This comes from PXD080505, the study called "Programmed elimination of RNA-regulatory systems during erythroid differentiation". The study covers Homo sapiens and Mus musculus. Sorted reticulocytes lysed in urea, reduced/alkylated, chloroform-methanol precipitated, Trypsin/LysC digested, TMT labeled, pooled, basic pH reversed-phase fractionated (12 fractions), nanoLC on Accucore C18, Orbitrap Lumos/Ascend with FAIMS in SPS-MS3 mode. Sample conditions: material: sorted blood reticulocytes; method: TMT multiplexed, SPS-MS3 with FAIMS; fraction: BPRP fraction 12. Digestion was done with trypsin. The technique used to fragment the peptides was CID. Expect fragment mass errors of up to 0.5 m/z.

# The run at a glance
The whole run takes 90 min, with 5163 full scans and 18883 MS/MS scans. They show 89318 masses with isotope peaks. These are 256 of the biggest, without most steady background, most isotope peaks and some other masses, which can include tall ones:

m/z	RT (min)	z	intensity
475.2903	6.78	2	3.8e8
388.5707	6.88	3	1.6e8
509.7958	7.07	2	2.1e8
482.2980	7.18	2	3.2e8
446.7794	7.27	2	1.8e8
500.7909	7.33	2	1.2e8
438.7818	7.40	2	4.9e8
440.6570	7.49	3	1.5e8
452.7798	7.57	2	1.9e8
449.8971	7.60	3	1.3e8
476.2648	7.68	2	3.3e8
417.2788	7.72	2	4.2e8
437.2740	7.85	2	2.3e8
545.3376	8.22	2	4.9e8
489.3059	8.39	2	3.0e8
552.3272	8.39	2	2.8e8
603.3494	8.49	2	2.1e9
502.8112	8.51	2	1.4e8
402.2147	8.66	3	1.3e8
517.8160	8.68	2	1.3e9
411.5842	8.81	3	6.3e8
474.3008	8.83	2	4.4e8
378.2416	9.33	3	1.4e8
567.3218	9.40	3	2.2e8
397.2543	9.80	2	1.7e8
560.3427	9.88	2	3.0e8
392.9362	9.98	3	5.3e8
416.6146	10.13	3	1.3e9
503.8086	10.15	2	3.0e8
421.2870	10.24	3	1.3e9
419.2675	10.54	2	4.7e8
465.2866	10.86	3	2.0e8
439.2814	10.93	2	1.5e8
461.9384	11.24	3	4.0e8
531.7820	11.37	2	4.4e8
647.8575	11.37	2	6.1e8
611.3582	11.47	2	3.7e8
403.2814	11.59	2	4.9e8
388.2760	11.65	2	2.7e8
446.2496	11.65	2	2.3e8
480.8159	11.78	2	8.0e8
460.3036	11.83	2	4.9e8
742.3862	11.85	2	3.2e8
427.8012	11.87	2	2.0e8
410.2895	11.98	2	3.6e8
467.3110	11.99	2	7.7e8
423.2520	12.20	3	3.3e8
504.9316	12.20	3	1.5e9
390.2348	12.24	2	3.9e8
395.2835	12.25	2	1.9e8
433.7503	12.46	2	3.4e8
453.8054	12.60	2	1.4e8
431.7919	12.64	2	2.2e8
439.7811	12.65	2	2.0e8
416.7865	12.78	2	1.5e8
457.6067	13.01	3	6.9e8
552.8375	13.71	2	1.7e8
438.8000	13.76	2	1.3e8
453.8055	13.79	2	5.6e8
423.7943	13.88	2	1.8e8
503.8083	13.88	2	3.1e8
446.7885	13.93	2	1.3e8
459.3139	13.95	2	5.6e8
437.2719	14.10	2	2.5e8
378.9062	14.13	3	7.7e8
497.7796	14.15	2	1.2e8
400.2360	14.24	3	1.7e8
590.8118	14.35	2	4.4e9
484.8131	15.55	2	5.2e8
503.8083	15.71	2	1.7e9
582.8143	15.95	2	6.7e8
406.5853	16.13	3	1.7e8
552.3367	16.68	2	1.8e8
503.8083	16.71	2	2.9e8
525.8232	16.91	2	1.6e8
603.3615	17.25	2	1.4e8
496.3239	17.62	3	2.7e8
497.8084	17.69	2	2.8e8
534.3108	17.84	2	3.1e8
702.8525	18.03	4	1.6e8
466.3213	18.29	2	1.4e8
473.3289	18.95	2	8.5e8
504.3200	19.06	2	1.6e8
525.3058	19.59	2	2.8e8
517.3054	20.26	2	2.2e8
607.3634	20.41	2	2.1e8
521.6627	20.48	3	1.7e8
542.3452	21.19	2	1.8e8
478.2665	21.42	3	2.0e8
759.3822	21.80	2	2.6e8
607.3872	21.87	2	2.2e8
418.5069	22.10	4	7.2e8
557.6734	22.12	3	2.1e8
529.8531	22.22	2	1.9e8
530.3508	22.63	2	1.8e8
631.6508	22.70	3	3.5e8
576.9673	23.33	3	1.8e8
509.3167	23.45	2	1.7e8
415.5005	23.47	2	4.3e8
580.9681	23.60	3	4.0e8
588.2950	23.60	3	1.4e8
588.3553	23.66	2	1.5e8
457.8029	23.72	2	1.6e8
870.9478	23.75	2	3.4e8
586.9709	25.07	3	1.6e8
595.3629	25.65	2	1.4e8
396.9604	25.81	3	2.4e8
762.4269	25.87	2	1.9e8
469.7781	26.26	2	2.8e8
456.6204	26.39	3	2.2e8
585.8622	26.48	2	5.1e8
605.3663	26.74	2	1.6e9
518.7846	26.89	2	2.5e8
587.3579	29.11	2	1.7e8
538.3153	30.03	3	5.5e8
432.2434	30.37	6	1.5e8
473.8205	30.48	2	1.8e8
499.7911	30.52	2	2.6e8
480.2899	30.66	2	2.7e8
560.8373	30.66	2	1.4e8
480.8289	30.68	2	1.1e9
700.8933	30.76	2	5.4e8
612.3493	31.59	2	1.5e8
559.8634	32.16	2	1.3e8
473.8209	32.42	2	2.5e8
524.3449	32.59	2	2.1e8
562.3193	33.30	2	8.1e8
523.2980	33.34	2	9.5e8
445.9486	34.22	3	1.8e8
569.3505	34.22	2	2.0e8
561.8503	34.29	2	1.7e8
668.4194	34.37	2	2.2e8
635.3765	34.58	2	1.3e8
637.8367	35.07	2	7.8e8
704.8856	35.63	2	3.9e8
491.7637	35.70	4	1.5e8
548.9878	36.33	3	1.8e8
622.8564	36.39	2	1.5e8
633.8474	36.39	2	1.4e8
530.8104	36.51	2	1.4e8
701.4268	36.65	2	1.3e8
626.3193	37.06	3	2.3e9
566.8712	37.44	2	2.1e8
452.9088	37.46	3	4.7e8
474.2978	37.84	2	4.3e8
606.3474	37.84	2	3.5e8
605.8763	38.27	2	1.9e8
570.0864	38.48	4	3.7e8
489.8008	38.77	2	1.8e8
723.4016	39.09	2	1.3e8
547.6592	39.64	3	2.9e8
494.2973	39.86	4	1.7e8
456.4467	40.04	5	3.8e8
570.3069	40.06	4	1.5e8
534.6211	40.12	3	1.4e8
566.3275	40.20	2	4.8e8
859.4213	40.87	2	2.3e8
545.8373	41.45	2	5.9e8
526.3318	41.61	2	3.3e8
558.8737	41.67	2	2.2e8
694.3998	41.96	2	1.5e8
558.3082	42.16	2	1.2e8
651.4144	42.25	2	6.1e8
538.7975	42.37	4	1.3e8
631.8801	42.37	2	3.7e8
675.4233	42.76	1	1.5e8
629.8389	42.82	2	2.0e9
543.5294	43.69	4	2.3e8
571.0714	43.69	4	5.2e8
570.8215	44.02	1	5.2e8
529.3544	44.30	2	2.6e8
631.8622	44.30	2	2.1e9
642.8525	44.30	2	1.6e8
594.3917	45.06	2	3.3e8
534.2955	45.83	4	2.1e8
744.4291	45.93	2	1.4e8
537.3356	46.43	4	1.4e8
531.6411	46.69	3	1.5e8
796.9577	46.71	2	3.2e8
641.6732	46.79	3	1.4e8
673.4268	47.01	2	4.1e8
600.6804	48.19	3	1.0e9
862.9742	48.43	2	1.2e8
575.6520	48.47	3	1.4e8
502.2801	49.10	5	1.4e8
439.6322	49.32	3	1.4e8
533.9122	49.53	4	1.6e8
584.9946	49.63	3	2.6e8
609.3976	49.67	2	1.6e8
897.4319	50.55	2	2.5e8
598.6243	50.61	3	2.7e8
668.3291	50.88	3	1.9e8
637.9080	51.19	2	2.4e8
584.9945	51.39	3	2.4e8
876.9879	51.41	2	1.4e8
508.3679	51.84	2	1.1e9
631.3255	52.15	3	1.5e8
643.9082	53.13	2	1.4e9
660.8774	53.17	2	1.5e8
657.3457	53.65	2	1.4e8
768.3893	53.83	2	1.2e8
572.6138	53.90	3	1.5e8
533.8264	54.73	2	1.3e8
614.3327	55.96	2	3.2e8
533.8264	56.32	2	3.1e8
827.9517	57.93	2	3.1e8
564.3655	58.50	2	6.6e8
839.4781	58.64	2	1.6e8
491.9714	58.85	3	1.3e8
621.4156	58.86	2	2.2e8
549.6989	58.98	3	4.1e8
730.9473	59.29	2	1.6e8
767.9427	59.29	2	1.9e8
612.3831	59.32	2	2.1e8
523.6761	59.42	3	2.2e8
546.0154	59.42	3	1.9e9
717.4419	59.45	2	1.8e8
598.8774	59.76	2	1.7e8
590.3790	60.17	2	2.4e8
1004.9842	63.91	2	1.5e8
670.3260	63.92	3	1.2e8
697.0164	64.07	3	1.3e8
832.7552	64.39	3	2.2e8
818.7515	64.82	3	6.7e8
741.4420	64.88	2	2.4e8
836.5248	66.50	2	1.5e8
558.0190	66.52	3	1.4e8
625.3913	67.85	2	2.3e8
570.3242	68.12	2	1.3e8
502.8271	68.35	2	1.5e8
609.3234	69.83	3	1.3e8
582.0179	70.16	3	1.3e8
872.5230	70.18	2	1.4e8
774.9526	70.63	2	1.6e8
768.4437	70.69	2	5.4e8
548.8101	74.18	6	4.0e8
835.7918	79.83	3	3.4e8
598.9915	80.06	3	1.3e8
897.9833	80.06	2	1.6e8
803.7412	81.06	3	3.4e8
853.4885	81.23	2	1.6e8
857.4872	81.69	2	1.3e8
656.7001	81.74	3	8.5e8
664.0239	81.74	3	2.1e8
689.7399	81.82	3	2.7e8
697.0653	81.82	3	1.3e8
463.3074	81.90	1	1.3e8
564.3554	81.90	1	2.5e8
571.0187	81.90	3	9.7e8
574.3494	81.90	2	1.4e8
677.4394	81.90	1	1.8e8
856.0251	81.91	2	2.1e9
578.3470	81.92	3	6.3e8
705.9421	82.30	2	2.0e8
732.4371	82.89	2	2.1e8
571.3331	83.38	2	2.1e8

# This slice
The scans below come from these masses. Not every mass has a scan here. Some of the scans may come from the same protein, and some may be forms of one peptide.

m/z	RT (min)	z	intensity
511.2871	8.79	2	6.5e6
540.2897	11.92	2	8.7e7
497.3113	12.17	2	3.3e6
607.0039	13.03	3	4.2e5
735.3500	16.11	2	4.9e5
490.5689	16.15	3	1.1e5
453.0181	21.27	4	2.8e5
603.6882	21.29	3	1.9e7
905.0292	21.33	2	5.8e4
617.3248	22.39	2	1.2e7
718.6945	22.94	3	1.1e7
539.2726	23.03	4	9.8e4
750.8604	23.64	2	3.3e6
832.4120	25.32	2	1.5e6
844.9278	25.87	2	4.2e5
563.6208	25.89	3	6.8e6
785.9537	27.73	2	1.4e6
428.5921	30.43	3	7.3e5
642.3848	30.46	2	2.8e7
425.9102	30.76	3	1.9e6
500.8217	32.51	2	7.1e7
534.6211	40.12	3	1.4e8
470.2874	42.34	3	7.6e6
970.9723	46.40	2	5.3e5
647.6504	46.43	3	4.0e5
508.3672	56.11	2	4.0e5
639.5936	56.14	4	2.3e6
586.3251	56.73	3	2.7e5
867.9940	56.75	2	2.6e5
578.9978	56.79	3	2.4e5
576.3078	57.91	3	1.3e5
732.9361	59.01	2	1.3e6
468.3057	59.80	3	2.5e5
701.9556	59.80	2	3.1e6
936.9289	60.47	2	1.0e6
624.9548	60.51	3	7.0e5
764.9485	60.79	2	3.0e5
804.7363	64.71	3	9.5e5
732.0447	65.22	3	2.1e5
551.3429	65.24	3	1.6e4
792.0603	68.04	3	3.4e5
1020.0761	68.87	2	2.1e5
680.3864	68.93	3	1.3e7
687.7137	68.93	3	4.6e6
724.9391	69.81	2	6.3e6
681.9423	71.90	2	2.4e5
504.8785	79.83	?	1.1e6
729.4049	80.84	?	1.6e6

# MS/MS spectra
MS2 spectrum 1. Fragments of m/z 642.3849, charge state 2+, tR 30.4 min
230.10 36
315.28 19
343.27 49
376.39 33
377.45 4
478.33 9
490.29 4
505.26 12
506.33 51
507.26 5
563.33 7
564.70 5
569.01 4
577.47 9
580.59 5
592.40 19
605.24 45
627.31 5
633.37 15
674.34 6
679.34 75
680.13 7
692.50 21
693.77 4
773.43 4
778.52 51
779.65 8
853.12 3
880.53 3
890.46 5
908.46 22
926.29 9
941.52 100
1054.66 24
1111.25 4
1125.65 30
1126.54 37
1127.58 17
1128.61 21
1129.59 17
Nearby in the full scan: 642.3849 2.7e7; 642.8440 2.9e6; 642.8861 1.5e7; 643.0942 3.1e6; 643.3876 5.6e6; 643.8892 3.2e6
Best hit: (tmt)-LYVSSEK(tmt) (0.99)
Source protein: GTPase-activating protein and VPS9 domain-containing protein 1 (Gapvd1, Q6PAR5)
Peak labels: a1 315.28 | b1 343.27 | y1 376.39 | y1+i 377.45 | a2 478.33 | y2 505.26 | b2 506.33 | b2+i 507.26 | a3 577.47 | y3 592.40 | b3 605.24 | prec-H2O^2 633.37 | b4-H2O 674.34 | y4 679.34 | b4 692.50 | y5 778.52 | a6 880.53 | b6-H2O 890.46 | b6 908.46 | y6 941.52

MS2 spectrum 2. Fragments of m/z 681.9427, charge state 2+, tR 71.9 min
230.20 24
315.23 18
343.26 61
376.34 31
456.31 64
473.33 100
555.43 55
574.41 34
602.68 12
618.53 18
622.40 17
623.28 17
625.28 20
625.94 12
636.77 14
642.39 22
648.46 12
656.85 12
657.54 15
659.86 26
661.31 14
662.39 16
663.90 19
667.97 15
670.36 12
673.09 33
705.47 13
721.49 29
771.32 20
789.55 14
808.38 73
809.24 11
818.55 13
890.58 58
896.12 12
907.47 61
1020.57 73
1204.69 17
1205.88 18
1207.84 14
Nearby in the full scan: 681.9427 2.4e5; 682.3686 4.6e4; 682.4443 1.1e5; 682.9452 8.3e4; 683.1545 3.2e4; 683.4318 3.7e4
Best hit: (tmt)-IIVSFTPK(tmt) (0.99)
Source protein: Meiosis regulator and mRNA stability factor 1 (Marf1, Q8BJ34)
Peak labels: a1 315.23 | b1 343.26 | y1 376.34 | b2 456.31 | y2 473.33 | b3 555.43 | y3 574.41 | b4 642.39 | prec-H2O^2 673.09 | y4 721.49 | b5 789.55 | y5 808.38 | y5+i 809.24 | b6 890.58 | y6 907.47 | y7 1020.57

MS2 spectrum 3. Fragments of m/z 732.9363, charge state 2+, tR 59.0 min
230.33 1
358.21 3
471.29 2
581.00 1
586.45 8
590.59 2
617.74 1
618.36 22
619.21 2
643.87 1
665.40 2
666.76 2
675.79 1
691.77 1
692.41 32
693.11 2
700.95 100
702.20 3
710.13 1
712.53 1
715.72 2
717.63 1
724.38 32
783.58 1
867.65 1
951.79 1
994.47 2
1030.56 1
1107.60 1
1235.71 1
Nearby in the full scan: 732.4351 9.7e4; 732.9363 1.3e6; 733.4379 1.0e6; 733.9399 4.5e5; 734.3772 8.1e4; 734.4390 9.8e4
Best hit: (tmt)-QLFM(ox)LK(tmt)PN (0.99)
Source protein: Protein 4.2 (Epb42, P49222)
Peak labels: b1 358.21 | b2 471.29 | b3 618.36 | b3+i 619.21 | prec-H2O^2 724.38 | b6 1235.71

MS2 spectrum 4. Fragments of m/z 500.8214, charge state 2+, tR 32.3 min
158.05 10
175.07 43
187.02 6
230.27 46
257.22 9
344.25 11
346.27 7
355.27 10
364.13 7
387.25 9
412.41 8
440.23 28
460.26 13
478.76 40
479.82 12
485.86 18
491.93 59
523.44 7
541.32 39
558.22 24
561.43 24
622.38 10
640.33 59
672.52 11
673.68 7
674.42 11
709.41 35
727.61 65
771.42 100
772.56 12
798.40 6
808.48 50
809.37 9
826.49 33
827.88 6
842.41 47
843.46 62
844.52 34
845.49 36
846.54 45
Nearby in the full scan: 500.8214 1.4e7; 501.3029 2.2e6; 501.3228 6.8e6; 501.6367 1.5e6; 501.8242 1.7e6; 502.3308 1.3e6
Best hit: (tmt)-PLTVSVR (0.99)
Source protein: Protein 4.2 (Epb42, P49222)
Peak labels: y1-NH3 158.05 | y1 175.07 | y2-NH3 257.22 | y3-NH3 344.25 | a2 412.41 | b2 440.23 | y4 460.26 | prec-H2O^2 491.93 | b3-H2O 523.44 | b3 541.32 | y5 561.43 | b4-H2O 622.38 | b4 640.33 | y6 674.42 | b5-H2O 709.41 | a6 798.40 | b6-H2O 808.48 | b6-H2O+i 809.37 | b6 826.49

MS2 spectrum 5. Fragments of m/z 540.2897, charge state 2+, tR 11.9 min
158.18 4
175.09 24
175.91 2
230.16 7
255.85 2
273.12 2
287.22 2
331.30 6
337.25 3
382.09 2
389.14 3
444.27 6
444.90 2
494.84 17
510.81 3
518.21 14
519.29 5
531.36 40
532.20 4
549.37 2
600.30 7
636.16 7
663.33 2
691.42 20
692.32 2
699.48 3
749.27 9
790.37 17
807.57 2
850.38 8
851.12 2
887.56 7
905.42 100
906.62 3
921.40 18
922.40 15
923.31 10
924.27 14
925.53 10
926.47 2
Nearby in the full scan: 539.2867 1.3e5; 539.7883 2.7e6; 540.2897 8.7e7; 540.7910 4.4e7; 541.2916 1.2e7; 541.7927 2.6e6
Best hit: (tmt)-TLSC(cam)VDR (0.99)
Source protein: GTPase-activating protein and VPS9 domain-containing protein 1 (Gapvd1, Q6PAR5)
Peak labels: y1-NH3 158.18 | y1 175.09 | y2-NH3 273.12 | b1 331.30 | y3 389.14 | b2 444.27 | y5 636.16 | b4 691.42 | b4+i 692.32 | y6 749.27 | b5 790.37 | b6-H2O 887.56 | b6 905.42

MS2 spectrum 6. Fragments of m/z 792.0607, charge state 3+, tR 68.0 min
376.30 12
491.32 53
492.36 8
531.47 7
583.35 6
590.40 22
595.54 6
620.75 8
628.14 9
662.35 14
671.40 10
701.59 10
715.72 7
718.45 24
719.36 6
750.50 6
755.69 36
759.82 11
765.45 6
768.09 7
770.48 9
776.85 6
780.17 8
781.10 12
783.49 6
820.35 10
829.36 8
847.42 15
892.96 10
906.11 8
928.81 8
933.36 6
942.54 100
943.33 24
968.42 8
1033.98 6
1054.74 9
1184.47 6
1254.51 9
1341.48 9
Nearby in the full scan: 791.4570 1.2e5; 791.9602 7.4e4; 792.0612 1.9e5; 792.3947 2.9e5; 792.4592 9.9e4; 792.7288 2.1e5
Best hit: (tmt)-C(cam)STEIFSEASWEQVDK(tmt) (0.99)
Source protein: Phosphatidylinositol-3,5-bisphosphate 3-phosphatase MTMR3 (Mtmr3, Q8K296)
Peak labels: y1 376.30 | y2 491.32 | y2+i 492.36 | b8-H2O^2 583.35 | y3 590.40 | b9^2 628.14 | b10-H2O^2 662.35 | b10^2 671.40 | y4 718.45 | y4+i 719.36 | b11-H2O^2 755.69 | b5 820.35 | y5 847.42 | b13^2 892.96 | b14-H2O^2 933.36 | b14^2 942.54 | b7 1054.74 | b9 1254.51 | b10 1341.48

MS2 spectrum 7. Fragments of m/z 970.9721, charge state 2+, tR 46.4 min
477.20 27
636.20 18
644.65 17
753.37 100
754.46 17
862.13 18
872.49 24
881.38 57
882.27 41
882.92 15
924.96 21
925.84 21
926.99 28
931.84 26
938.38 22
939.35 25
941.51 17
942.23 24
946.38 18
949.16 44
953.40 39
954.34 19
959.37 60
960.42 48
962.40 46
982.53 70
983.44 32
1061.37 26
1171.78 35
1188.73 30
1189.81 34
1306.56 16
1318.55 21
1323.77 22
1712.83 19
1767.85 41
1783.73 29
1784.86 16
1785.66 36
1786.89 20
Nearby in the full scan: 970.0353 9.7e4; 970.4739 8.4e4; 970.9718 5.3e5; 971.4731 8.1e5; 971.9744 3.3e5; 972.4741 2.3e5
Best hit: (tmt)-SC(cam)FEQTPPENSFLR (0.90)
Source protein: Protein 4.2 (Epb42, P49222)
Peak labels: b2 477.20 | y5 636.20 | b4 753.37 | b4+i 754.46 | b5 881.38 | b5+i 882.27 | y8-H2O 941.51 | y8 959.37 | prec-H2O^2 962.40 | b6 982.53 | b6+i 983.44 | b7-H2O 1061.37 | y10 1188.73

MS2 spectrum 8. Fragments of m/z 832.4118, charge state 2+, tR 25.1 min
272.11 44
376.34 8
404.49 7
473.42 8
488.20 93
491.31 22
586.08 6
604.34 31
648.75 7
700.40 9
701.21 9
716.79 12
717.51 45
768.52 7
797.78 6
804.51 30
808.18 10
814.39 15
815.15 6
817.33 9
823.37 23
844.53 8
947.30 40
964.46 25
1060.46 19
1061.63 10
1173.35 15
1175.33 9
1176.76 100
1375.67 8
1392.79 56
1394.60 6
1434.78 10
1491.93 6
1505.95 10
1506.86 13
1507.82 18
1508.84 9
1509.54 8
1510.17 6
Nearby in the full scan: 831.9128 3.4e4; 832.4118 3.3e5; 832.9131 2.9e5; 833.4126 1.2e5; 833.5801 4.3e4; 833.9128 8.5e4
Best hit: (tmt)-SSSLLSC(cam)PDSEPR (0.99)
Source protein: DDB1- and CUL4-associated factor 6 (Dcaf6, Q9DC22)
Peak labels: y2 272.11 | a2 376.34 | b2 404.49 | b3-H2O 473.42 | y4 488.20 | b3 491.31 | b4 604.34 | y6 700.40 | b5 717.51 | b6 804.51 | prec-H2O^2 823.37 | y8 947.30 | b7 964.46 | y9 1060.46 | y10 1173.35 | b9 1176.76 | b11-NH3 1375.67 | b11 1392.79

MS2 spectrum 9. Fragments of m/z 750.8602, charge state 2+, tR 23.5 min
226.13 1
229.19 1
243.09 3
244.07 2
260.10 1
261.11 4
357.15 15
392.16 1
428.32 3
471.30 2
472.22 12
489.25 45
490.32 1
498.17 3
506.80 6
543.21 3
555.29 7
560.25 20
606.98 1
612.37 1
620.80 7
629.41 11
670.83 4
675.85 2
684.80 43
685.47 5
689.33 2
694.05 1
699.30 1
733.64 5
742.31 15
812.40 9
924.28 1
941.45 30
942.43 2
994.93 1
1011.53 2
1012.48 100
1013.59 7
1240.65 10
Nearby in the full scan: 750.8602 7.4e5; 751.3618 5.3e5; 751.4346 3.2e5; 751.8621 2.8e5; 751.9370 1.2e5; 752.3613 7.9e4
Best hit: (tmt)-MHNSLEAPMQN (0.99)
Source protein: Protein 4.2 (Epb42, P49222)
Peak labels: y2-H2O 243.09 | y2 261.11 | y3 392.16 | y4-NH3 472.22 | y4 489.25 | y4+i 490.32 | b2 498.17 | b7^2 506.80 | y5-NH3 543.21 | b8^2 555.29 | y5 560.25 | b9^2 620.80 | b10^2 684.80 | y6 689.33 | b4 699.30 | b5 812.40 | b6 941.45 | b6+i 942.43 | b7 1012.48 | b7+i 1013.59 | b9 1240.65

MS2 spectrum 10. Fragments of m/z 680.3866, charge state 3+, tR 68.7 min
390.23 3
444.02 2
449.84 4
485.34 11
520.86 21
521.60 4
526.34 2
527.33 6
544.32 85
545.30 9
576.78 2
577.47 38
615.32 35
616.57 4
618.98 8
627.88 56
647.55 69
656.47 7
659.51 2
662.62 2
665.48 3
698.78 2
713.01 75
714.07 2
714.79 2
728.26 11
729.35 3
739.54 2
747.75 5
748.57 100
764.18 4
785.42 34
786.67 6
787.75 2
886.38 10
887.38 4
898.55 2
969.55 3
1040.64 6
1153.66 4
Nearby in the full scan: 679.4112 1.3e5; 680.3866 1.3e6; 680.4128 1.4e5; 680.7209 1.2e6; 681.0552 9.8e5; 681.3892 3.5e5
Best hit: (tmt)-ELQGQIAAITGIAPGSQR (0.99)
Source protein: Ubiquitin thioesterase OTU1 (Yod1, Q8CB27)
Peak labels: y3 390.23 | y9^2 444.02 | b7^2 485.34 | b8^2 520.86 | y5 544.32 | y5+i 545.30 | b9^2 577.47 | y6 615.32 | b10-H2O^2 or y13-H2O^2 618.98 | y13^2 or b10^2 627.88 | b11-H2O^2 647.55 | b11^2 656.47 | b12^2 713.01 | y7 728.26 | y7+i 729.35 | b13-H2O^2 739.54 | b13^2 748.57 | y8 or b5 785.42 | y9 886.38 | y9+i 887.38 | b6 898.55 | b7 969.55 | b8 1040.64 | b9 1153.66

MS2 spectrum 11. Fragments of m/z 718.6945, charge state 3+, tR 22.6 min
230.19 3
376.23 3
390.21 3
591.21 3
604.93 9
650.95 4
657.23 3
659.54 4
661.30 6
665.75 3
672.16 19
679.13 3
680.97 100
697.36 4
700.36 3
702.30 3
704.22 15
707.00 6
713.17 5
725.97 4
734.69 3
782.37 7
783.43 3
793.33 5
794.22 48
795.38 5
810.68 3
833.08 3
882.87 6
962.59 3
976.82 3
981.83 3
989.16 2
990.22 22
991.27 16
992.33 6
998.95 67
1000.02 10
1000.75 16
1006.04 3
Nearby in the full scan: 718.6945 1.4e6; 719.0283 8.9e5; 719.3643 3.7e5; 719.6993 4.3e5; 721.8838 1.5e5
Best hit: (tmt)-C(cam)C(cam)EDGK(tmt)LELTNSNR (0.99)
Source protein: Protein 4.2 (Epb42, P49222)
Peak labels: y3 376.23 | b1 390.21 | y5 591.21 | b6^2 604.93 | y10-H2O^2 or y10-NH3^2 672.16 | b3 679.13 | y10^2 680.97 | y6 704.22 | b8^2 725.97 | b9^2 782.37 | b4 794.22 | b4+i 795.38 | y13^2 882.87 | b13^2 990.22

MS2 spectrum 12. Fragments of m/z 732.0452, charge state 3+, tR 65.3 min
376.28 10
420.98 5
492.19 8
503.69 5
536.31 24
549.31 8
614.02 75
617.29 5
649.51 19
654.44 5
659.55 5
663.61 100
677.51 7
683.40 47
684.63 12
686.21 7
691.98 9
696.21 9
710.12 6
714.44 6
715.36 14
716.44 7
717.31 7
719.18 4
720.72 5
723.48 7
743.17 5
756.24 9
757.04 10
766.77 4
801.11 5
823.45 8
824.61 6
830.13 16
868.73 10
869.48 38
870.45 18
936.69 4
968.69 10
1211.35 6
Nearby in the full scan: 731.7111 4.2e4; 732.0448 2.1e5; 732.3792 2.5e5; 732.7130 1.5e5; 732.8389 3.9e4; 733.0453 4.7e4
Best hit: (tmt)-ILTEHC(cam)NEVWFC(cam)K(tmt) (0.99)
Source protein: WD repeat-containing protein 26 (Wdr26, Q8C6G8)
Peak labels: y1 376.28 | b6^2 492.19 | y9^3 503.69 | y2 536.31 | y6^2 or b7^2 549.31 | b8^2 614.02 | b9-H2O^2 654.44 | b9^2 663.61 | y8-H2O^2 677.51 | y3 683.40 | y8^2 686.21 | b10^2 756.24 | b5 823.45 | b11^2 830.13 | y4 869.48 | y4+i 870.45 | y5 968.69

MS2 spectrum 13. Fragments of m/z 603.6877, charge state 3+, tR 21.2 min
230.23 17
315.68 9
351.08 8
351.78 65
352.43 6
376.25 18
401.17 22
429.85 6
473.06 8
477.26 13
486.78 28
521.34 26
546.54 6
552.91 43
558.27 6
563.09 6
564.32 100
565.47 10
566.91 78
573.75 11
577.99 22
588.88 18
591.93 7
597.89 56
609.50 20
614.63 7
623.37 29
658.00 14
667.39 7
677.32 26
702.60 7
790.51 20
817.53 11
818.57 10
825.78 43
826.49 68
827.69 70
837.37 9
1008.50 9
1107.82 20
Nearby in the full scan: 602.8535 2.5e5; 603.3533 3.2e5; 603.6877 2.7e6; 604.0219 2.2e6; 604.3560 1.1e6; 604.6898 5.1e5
Best hit: (tmt)-K(tmt)DVGNC(cam)ISTK(tmt) (0.99)
Source protein: Protein 4.2 (Epb42, P49222)
Peak labels: b2^2 351.78 | y1 376.25 | b3^2 401.17 | b4^2 429.85 | y2 477.26 | b5^2 486.78 | y3 564.32 | y3+i 565.47 | b6^2 566.91 | prec-H2O^3 597.89 | b7^2 623.37 | b8-H2O^2 658.00 | y4 677.32 | b2 702.60 | y5 837.37 | y7 1008.50

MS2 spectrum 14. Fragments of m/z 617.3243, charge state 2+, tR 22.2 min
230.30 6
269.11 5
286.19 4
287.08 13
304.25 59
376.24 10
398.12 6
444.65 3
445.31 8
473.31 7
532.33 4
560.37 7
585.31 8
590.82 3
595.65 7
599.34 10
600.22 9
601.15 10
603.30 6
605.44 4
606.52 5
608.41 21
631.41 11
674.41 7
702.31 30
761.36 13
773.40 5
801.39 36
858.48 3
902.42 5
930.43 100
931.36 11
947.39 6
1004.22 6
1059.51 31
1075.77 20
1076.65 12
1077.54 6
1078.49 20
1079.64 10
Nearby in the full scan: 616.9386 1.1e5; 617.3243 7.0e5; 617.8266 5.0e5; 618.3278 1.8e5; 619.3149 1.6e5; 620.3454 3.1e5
Best hit: (tmt)-GWSAAVEER (0.99)
Source protein: Protein 4.2 (Epb42, P49222)
Peak labels: y2-H2O 286.19 | b1 or y2-NH3 287.08 | y2 304.25 | a2 445.31 | b2 473.31 | b3 560.37 | y5-H2O 585.31 | prec-H2O^2 608.41 | b4 631.41 | b5 702.31 | y7 761.36 | a6 773.40 | b6 801.39 | a7 902.42 | b7 930.43 | b7+i 931.36 | y8 947.39 | b8 1059.51

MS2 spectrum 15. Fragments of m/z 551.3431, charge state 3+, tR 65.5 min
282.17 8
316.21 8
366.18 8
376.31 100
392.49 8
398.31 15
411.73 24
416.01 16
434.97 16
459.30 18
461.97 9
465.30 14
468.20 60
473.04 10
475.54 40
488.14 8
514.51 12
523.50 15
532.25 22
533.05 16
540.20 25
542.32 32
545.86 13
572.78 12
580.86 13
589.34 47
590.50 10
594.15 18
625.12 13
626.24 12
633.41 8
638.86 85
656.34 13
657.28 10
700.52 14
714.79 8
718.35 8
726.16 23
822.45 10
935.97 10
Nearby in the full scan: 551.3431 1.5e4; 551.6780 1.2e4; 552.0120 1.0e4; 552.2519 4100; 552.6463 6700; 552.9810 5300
Best hit: (tmt)-VPPEGLLQNVK(tmt) (0.99)
Source protein: Vacuolar protein sorting 13D (Vps13d, B1ART2)
Peak labels: y1 376.31 | a2 398.31 | b6^2 411.73 | y5^2 416.01 | b7^2 468.20 | y2 475.54 | b3 523.50 | b8^2 532.25 | y3 or b9^2 589.34 | b10^2 638.86 | y4-NH3 700.52 | b6 822.45

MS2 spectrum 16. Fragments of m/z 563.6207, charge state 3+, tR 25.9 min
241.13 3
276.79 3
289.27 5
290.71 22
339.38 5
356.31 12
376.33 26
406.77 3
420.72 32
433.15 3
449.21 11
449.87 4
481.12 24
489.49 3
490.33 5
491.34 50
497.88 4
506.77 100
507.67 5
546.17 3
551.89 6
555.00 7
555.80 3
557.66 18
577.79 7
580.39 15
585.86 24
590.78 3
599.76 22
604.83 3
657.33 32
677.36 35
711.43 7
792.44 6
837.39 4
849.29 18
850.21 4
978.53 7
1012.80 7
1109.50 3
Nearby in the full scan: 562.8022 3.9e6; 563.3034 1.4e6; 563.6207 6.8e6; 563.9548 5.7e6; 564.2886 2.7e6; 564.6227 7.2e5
Best hit: (tmt)-NHVMEGDWDK(tmt) (0.99)
Source protein: WD repeat-containing protein 26 (Wdr26, Q8C6G8)
Peak labels: b2^2 241.13 | b3^2 290.71 | y3^2 339.38 | b4^2 356.31 | y1 376.33 | b5^2 420.72 | b6^2 or y9^3 449.21 | y2 491.34 | b7-H2O^2 497.88 | b7^2 506.77 | prec-H2O^3 557.66 | b3 580.39 | b8-H2O^2 590.78 | b8^2 599.76 | y8^2 604.83 | b9^2 657.33 | y3 677.36 | b4 711.43 | y4 792.44 | y5 849.29 | y5+i 850.21 | y6 978.53 | y7 1109.50

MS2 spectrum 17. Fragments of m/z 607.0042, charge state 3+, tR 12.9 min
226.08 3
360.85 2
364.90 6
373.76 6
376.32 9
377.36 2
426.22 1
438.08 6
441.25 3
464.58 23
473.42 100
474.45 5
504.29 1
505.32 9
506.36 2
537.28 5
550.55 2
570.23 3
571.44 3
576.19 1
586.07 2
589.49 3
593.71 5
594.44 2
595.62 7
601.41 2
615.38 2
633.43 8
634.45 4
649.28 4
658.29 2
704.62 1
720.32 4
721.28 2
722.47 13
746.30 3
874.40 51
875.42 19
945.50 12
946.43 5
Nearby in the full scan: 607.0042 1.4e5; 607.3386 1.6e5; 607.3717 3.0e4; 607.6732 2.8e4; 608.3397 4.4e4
Best hit: (tmt)-QTSSLQPQSQEK(tmt) (0.99)
Source protein: WASH complex subunit 2 (Washc2, Q6PGL7)
Peak labels: y1 376.32 | y1+i 377.36 | b6^2 438.08 | b2-H2O 441.25 | y6-H2O^2 or y6-NH3^2 464.58 | y6^2 473.42 | y2 505.32 | y2+i 506.36 | y7^2 537.28 | y3 or b4 633.43 | y4 720.32 | y4+i 721.28 | b11^2 or y11-H2O^2 722.47 | b5 746.30 | b6 874.40 | b6+i 875.42 | y6 945.50 | y6+i 946.43

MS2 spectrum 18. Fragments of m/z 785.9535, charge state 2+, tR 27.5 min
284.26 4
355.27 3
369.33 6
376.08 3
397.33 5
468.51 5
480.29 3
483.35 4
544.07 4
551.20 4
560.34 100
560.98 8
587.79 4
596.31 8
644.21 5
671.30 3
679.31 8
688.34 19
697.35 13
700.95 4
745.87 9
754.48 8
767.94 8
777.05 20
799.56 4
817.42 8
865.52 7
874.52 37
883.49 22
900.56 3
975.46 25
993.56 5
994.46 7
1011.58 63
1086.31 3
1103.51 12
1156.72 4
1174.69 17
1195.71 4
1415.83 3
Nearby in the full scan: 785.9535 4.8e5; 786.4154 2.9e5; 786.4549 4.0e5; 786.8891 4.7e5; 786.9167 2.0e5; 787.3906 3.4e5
Best hit: VALIAQTGEQPSK(tmt) (0.99)
Source protein: Protein 4.2 (Epb42, P49222)
Peak labels: b3 284.26 | a4 369.33 | y1 376.08 | b4 397.33 | b5 468.51 | y3 560.34 | y9^2 587.79 | b6 596.31 | y4-NH3 671.30 | b7-H2O 679.31 | y4 688.34 | b7 697.35 | y11^2 700.95 | b8 754.48 | prec-H2O^2 777.05 | y5-H2O 799.56 | y5 817.42 | b9-H2O 865.52 | y6 874.52 | b9 883.49 | y7 975.46 | b10-H2O 993.56 | b10-NH3 994.46 | b10 1011.58 | y8 1103.51 | y9-H2O 1156.72 | y9 1174.69 | b12 1195.71

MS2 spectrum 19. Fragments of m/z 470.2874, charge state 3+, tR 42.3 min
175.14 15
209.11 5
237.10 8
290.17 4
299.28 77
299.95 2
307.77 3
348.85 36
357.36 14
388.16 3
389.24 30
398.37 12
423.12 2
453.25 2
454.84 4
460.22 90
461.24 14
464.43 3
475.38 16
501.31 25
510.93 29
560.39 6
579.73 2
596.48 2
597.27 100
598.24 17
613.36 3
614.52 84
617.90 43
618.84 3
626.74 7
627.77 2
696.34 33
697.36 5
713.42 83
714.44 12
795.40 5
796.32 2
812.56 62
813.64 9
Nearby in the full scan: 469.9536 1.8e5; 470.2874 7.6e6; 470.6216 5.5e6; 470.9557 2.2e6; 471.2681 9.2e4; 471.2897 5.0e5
Best hit: (tmt)-SALLVVHAVDR (0.99)
Source protein: Phosphatidylinositol-3,5-bisphosphate 3-phosphatase MTMR3 (Mtmr3, Q8K296)
Peak labels: y1 175.14 | y2 290.17 | y5^2 299.28 | y6^2 348.85 | b5^2 357.36 | b2 388.16 | y3 389.24 | y7^2 398.37 | y8^2 454.84 | y4 460.22 | y4+i 461.24 | b7^2 475.38 | b3 501.31 | b8^2 510.93 | b9^2 560.39 | y5 597.27 | y5+i 598.24 | b4 614.52 | b10^2 617.90 | y6 696.34 | y6+i 697.36 | b5 713.42 | b5+i 714.44 | y7 795.40 | y7+i 796.32 | b6 812.56 | b6+i 813.64

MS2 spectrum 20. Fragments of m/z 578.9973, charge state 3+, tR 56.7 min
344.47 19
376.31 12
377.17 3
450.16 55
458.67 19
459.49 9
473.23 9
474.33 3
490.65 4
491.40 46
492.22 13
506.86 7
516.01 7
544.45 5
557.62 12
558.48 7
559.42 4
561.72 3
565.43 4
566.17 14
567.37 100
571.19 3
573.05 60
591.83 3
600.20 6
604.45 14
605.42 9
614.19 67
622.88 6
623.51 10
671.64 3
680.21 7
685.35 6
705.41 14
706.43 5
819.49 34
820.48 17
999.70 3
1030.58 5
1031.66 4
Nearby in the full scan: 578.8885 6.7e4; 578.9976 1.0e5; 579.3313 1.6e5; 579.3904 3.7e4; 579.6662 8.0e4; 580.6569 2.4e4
Best hit: (tmt)-LGTGFNPNTLDK(tmt) (0.99)
Source protein: Dedicator of cytokinesis protein 7 (Dock7, Q8R1A4)
Peak labels: y1 376.31 | y1+i 377.17 | y6^2 or b7^2 458.67 | y2-H2O or a3 473.23 | y2 491.40 | y2+i 492.22 | b9-H2O^2 557.62 | b9^2 566.17 | prec-H2O^3 573.05 | y3 604.45 | b10-H2O^2 614.19 | b10^2 622.88 | y4 or b5 705.41 | y5 or b6 819.49

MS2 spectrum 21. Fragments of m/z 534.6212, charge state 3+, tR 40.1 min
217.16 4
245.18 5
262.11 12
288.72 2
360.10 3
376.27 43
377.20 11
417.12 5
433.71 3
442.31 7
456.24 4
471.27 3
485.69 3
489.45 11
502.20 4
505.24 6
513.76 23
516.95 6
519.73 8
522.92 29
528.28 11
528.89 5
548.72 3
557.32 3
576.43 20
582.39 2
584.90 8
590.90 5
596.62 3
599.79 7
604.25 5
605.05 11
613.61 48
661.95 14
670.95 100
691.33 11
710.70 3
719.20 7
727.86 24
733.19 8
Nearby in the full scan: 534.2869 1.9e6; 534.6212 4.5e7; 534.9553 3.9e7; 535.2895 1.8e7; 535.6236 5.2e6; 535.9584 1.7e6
Best hit: no peptide assigned

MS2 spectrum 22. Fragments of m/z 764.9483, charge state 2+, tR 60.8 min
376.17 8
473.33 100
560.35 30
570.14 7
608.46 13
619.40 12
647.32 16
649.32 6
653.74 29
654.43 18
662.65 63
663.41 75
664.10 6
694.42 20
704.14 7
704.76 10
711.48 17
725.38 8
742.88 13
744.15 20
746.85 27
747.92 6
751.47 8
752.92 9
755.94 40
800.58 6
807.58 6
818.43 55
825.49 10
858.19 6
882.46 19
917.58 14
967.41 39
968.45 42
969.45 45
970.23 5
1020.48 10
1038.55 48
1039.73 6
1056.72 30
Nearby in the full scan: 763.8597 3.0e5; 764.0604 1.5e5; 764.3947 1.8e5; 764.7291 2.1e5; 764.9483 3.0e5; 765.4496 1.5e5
Best hit: SNLLALVGGGSSPK(tmt) (0.99)
Source protein: WD repeat domain phosphoinositide-interacting protein 4 (Wdr45, Q91VM3)
Peak labels: y1 376.17 | y2 473.33 | y3 560.35 | y4 647.32 | b7-NH3 694.42 | b7 711.48 | b8-NH3 751.47 | prec-H2O^2 755.94 | y7-H2O 800.58 | b9-H2O 807.58 | y7 818.43 | b9 825.49 | b10 882.46 | y8 917.58 | b11 969.45 | b12-H2O 1038.55 | b12-H2O+i 1039.73

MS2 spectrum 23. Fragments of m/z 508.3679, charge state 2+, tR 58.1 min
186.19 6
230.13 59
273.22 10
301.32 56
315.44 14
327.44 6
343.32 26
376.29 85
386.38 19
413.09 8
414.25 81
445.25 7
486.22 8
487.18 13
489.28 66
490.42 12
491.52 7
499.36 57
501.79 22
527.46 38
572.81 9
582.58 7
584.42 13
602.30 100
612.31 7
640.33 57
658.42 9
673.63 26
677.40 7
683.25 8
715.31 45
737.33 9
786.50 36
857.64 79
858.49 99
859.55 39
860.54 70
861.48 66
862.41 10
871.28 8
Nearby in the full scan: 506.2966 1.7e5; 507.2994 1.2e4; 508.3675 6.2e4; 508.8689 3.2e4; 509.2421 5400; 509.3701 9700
Best hit: no reliable match

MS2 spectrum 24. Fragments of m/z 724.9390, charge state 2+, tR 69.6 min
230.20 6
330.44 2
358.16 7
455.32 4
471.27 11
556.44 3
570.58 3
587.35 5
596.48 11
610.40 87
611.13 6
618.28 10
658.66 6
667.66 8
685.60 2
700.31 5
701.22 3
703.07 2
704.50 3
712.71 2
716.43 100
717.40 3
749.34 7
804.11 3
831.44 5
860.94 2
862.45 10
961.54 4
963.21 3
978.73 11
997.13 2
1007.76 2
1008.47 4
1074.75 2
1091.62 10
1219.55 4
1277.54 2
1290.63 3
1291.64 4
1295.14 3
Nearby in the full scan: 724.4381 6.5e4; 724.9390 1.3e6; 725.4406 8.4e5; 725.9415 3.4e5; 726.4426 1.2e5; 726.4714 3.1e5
Relative to scan 3, the neutral mass is about 15.99 Da lighter. Recurring here: that scan's b1, b2 and b3.
Best hit: (tmt)-QLFMLK(tmt)PN (0.99)
Source protein: Protein 4.2 (Epb42, P49222)
Peak labels: y2 230.20 | b1 358.16 | b2 471.27 | y3 587.35 | b6^2 610.40 | b3 618.28 | y4 700.31 | prec-H2O^2 716.43 | b4 749.34 | y5 831.44 | b5 862.45 | y6-NH3 961.54 | y6 978.73 | y7 1091.62

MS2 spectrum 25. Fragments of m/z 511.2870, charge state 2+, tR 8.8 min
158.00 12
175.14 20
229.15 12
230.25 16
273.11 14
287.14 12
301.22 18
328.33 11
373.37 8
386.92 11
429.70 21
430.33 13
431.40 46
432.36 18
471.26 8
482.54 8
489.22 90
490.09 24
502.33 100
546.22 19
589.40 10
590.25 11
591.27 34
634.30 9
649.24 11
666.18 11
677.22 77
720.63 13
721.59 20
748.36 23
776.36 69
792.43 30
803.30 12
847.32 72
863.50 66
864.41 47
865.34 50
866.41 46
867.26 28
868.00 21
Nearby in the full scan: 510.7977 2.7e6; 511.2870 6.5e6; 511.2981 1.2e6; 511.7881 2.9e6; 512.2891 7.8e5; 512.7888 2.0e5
Best hit: (tmt)-GTTGMVAR (0.99)
Source protein: DDB1- and CUL4-associated factor 6 (Dcaf6, Q9DC22)
Peak labels: y1-NH3 158.00 | y1 175.14 | y2-NH3 229.15 | b1 287.14 | b3-H2O 471.26 | b3 489.22 | b3+i 490.09 | prec-H2O^2 502.33 | b4 546.22 | y6 634.30 | b5 677.22 | a6 748.36 | b6 776.36 | b7 847.32

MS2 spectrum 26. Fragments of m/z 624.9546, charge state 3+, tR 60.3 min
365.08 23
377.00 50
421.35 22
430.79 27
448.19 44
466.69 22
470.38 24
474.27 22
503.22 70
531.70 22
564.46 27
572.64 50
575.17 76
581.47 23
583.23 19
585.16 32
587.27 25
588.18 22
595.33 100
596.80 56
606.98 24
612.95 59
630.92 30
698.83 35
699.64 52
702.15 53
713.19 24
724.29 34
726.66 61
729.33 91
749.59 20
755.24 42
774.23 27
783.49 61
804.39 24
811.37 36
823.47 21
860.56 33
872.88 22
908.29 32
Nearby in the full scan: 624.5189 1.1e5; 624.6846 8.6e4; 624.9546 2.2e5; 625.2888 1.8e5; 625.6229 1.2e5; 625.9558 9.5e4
Best hit: (tmt)-C(cam)IPEMSDSEFC(cam)IR (0.99)
Source protein: Proteasome assembly chaperone 2 (Psmg2, Q9EST4)
Peak labels: b5^2 430.79 | y3 448.19 | b6^2 474.27 | b2 503.22 | b7^2 531.70 | y9^2 572.64 | b8^2 575.17 | y4 595.33 | b9-H2O^2 630.92 | b10^2 713.19 | y5 724.29 | b4 729.33 | y6 811.37

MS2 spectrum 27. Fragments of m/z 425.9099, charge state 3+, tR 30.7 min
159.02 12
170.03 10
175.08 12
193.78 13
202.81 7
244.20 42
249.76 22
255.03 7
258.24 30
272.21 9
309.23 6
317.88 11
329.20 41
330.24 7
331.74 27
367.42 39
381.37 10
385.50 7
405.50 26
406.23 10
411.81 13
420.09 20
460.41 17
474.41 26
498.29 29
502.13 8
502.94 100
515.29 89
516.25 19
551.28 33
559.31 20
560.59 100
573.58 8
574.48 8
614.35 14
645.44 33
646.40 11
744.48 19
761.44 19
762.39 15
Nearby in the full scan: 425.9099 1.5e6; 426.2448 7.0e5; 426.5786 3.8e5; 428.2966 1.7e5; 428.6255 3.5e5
Best hit: (tmt)-REFVWGPR (0.99)
Source protein: Opioid growth factor receptor (Ogfr, Q99PG2)
Peak labels: imm(W) 159.02 | y1 175.08 | b1^2 193.78 | y4^2 or b2^2 258.24 | y2 272.21 | y3 329.20 | b3^2 331.74 | y6^2 or b4^2 381.37 | prec-H2O^3 420.09 | b5^2 474.41 | b2-NH3 or y4-NH3 498.29 | b6^2 502.94 | y4 or b2 515.29 | b7^2 551.28 | y5 614.35 | b4-NH3 or y6-NH3 744.48 | y6 or b4 761.44

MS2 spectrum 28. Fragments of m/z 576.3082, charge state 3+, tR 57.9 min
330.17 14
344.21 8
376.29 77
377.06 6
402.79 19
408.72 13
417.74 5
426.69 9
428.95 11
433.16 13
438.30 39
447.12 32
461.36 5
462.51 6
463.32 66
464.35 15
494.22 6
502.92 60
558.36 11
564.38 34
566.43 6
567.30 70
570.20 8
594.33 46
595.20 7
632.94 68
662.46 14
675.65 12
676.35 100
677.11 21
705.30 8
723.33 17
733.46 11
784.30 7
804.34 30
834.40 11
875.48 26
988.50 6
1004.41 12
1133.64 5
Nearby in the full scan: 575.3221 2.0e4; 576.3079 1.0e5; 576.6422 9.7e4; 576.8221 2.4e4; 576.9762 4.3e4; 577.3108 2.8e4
Best hit: (tmt)-EANFLAEEMSK(tmt) (0.99)
Source protein: Kinesin-like protein KIF13A (KIF13A, Q9H1H9, Homo sapiens)
Peak labels: y1 376.29 | b5^2 402.79 | y5-H2O^2 417.74 | y5^2 426.69 | b6^2 438.30 | y6^2 462.51 | y2 463.32 | y2+i 464.35 | b7^2 502.92 | b8-H2O^2 558.36 | b8^2 567.30 | prec-H2O^3 570.20 | y3 594.33 | y3+i 595.20 | b9^2 632.94 | b10^2 676.35 | y4-H2O 705.30 | y4 723.33 | b5 804.34 | y5-H2O 834.40 | b6 875.48 | b7 1004.41 | b8 1133.64

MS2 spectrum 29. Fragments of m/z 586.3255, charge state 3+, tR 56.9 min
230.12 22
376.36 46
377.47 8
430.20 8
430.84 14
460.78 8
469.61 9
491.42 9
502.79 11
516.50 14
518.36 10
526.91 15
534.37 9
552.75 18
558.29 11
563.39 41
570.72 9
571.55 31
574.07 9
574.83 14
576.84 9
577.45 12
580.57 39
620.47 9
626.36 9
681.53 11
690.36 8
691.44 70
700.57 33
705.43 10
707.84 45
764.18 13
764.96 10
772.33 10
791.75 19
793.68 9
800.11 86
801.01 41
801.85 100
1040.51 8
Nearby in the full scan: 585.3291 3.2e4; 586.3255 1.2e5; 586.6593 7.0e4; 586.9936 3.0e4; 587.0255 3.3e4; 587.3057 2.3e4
Best hit: (tmt)-LGTGFNPNTLDK(tmt), carrying a sodium ion in place of a proton (+21.982 Da) at an undetermined site (0.90)
Source protein: Dedicator of cytokinesis protein 7 (Dock7, Q8R1A4)
Peak labels: y1 376.36 | y1+i 377.47 | y6-H2O^2 460.78 | y6^2 469.61 | y7^2 526.91 | b4 558.29 | prec-H2O^3 580.57 | y3 626.36 | b11^2 691.44 | b5 705.43 | y11^2 707.84

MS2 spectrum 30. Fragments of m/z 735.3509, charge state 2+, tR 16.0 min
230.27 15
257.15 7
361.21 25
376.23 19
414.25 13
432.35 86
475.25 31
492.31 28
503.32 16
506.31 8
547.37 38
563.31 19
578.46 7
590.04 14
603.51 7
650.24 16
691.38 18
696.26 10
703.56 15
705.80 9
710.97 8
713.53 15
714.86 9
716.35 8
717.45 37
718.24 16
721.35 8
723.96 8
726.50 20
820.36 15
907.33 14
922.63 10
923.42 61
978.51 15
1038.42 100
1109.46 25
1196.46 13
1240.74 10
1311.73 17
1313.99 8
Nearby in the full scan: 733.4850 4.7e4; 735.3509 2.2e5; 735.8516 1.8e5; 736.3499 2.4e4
Best hit: (tmt)-MMASASDDGTVR (0.99)
Source protein: WD repeat-containing protein 26 (Wdr26, Q8C6G8)
Peak labels: y2-NH3 257.15 | b1 361.21 | y4-H2O 414.25 | y4 432.35 | b2 492.31 | y5 547.37 | b3 563.31 | b4 650.24 | b5 721.35 | prec-H2O^2 726.50 | y8 820.36 | y9 907.33 | b7 923.42 | y10 978.51 | b8 1038.42 | y11 1109.46 | b10 1196.46

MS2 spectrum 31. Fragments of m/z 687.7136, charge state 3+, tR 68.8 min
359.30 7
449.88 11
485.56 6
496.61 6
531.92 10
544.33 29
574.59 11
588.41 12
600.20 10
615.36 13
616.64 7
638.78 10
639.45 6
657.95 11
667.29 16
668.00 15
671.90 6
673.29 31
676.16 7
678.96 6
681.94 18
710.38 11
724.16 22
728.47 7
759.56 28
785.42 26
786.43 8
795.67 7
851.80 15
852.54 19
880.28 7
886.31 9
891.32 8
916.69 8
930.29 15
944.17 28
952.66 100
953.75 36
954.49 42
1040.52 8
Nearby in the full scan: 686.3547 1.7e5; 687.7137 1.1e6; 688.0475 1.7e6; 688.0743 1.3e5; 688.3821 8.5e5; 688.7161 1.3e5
Best hit: unassigned

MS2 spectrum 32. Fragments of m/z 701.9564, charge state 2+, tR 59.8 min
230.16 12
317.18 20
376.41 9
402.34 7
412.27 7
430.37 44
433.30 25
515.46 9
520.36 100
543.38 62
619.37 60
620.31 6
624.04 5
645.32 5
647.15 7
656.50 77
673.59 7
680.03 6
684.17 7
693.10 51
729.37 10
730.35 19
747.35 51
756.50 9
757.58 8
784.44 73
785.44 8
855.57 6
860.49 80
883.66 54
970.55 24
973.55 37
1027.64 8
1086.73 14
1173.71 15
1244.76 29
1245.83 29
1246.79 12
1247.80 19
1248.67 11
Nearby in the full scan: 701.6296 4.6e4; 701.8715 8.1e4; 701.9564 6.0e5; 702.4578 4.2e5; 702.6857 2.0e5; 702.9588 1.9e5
Best hit: (tmt)-SLLLQVSGK(tmt) (0.99)
Source protein: Protein 4.2 (Epb42, P49222)
Peak labels: b1 317.18 | y1 376.41 | a2 402.34 | b2-H2O 412.27 | b2 430.37 | y2 433.30 | a3 515.46 | y3 520.36 | b3 543.38 | y4 619.37 | y4+i 620.31 | b4 656.50 | prec-H2O^2 693.10 | y5-H2O 729.37 | y5-NH3 730.35 | y5 747.35 | a5 756.50 | b5 784.44 | b5+i 785.44 | a6 855.57 | y6 860.49 | b6 883.66 | b7 970.55 | y7 973.55 | b8 1027.64 | y8 1086.73

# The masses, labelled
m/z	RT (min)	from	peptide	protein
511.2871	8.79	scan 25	(tmt)-GTTGMVAR	Dcaf6
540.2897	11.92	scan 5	(tmt)-TLSC(cam)VDR	Gapvd1
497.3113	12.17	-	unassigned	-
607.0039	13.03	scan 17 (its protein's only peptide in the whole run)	(tmt)-QTSSLQPQSQEK(tmt)	Washc2 (rests on one peptide)
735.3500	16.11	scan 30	(tmt)-MMASASDDGTVR	Wdr26
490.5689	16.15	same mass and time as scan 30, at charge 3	(tmt)-MMASASDDGTVR	Wdr26
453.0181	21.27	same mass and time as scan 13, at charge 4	(tmt)-K(tmt)DVGNC(cam)ISTK(tmt)	Epb42
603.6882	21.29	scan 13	(tmt)-K(tmt)DVGNC(cam)ISTK(tmt)	Epb42
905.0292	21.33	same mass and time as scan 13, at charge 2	(tmt)-K(tmt)DVGNC(cam)ISTK(tmt)	Epb42
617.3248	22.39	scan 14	(tmt)-GWSAAVEER	Epb42
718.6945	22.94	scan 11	(tmt)-C(cam)C(cam)EDGK(tmt)LELTNSNR	Epb42
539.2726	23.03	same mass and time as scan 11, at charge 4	(tmt)-C(cam)C(cam)EDGK(tmt)LELTNSNR	Epb42
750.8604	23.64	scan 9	(tmt)-MHNSLEAPMQN	Epb42
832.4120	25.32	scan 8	(tmt)-SSSLLSC(cam)PDSEPR	Dcaf6
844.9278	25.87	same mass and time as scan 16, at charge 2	(tmt)-NHVMEGDWDK(tmt)	Wdr26
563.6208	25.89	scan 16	(tmt)-NHVMEGDWDK(tmt)	Wdr26
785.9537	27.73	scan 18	VALIAQTGEQPSK(tmt)	Epb42
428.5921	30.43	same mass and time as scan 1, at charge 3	(tmt)-LYVSSEK(tmt)	Gapvd1
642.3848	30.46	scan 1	(tmt)-LYVSSEK(tmt)	Gapvd1
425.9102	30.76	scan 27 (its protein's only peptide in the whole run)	(tmt)-REFVWGPR	Ogfr (rests on one peptide)
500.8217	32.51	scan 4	(tmt)-PLTVSVR	Epb42
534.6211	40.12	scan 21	unassigned	-
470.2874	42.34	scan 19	(tmt)-SALLVVHAVDR	Mtmr3
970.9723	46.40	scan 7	(tmt)-SC(cam)FEQTPPENSFLR	Epb42
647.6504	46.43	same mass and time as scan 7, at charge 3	(tmt)-SC(cam)FEQTPPENSFLR	Epb42
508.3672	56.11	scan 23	unassigned	-
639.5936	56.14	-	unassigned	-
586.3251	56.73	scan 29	(tmt)-LGTGFNPNTLDK(tmt) with a sodium ion in place of a proton (+21.982 Da) (unlocalised)	Dock7
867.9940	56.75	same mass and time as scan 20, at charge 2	(tmt)-LGTGFNPNTLDK(tmt)	Dock7
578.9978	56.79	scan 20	(tmt)-LGTGFNPNTLDK(tmt)	Dock7
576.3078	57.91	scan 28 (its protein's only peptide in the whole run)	(tmt)-EANFLAEEMSK(tmt)	KIF13A (rests on one peptide)
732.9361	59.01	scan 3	(tmt)-QLFM(ox)LK(tmt)PN	Epb42
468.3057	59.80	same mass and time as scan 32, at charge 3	(tmt)-SLLLQVSGK(tmt)	Epb42
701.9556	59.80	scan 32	(tmt)-SLLLQVSGK(tmt)	Epb42
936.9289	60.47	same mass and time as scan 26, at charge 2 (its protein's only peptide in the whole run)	(tmt)-C(cam)IPEMSDSEFC(cam)IR	Psmg2 (rests on one peptide)
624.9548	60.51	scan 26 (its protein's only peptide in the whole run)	(tmt)-C(cam)IPEMSDSEFC(cam)IR	Psmg2 (rests on one peptide)
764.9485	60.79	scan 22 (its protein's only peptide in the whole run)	SNLLALVGGGSSPK(tmt)	Wdr45 (rests on one peptide)
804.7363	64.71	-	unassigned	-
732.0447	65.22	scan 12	(tmt)-ILTEHC(cam)NEVWFC(cam)K(tmt)	Wdr26
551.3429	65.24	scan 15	(tmt)-VPPEGLLQNVK(tmt)	Vps13d
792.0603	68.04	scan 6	(tmt)-C(cam)STEIFSEASWEQVDK(tmt)	Mtmr3
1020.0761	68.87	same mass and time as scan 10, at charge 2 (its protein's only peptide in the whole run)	(tmt)-ELQGQIAAITGIAPGSQR	Yod1 (rests on one peptide)
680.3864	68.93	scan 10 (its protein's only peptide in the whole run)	(tmt)-ELQGQIAAITGIAPGSQR	Yod1 (rests on one peptide)
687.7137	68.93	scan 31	unassigned	-
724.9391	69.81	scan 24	(tmt)-QLFMLK(tmt)PN	Epb42
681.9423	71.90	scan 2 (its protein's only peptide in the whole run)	(tmt)-IIVSFTPK(tmt)	Marf1 (rests on one peptide)
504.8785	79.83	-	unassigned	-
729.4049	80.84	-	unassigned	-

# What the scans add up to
- Scans 1 and 5: 2 peptides of GTPase-activating protein and VPS9 domain-containing protein 1 (Gapvd1, Q6PAR5). These scans cover residues 18-24 and 290-296 of its 1458 residues.
- Scans 3, 4, 7, 9, 11, 13, 14, 18, 24 and 32: 9 peptides of Protein 4.2 (Epb42, P49222). These scans cover residues 59-71, 89-97, 118-126, 398-421, 531-538, 550-563 and 603-620 of its 691 residues.
- Scans 6 and 19: 2 peptides of Phosphatidylinositol-3,5-bisphosphate 3-phosphatase MTMR3 (Mtmr3, Q8K296). These scans cover residues 394-404 and 1091-1106 of its 1196 residues.
- Scans 8 and 25: 2 peptides of DDB1- and CUL4-associated factor 6 (Dcaf6, Q9DC22). These scans cover residues 236-243 and 432-444 of its 876 residues.
- Scans 12, 16 and 30: 3 peptides of WD repeat-containing protein 26 (Wdr26, Q8C6G8). These scans cover residues 145-154, 330-342 and 608-619 of its 641 residues.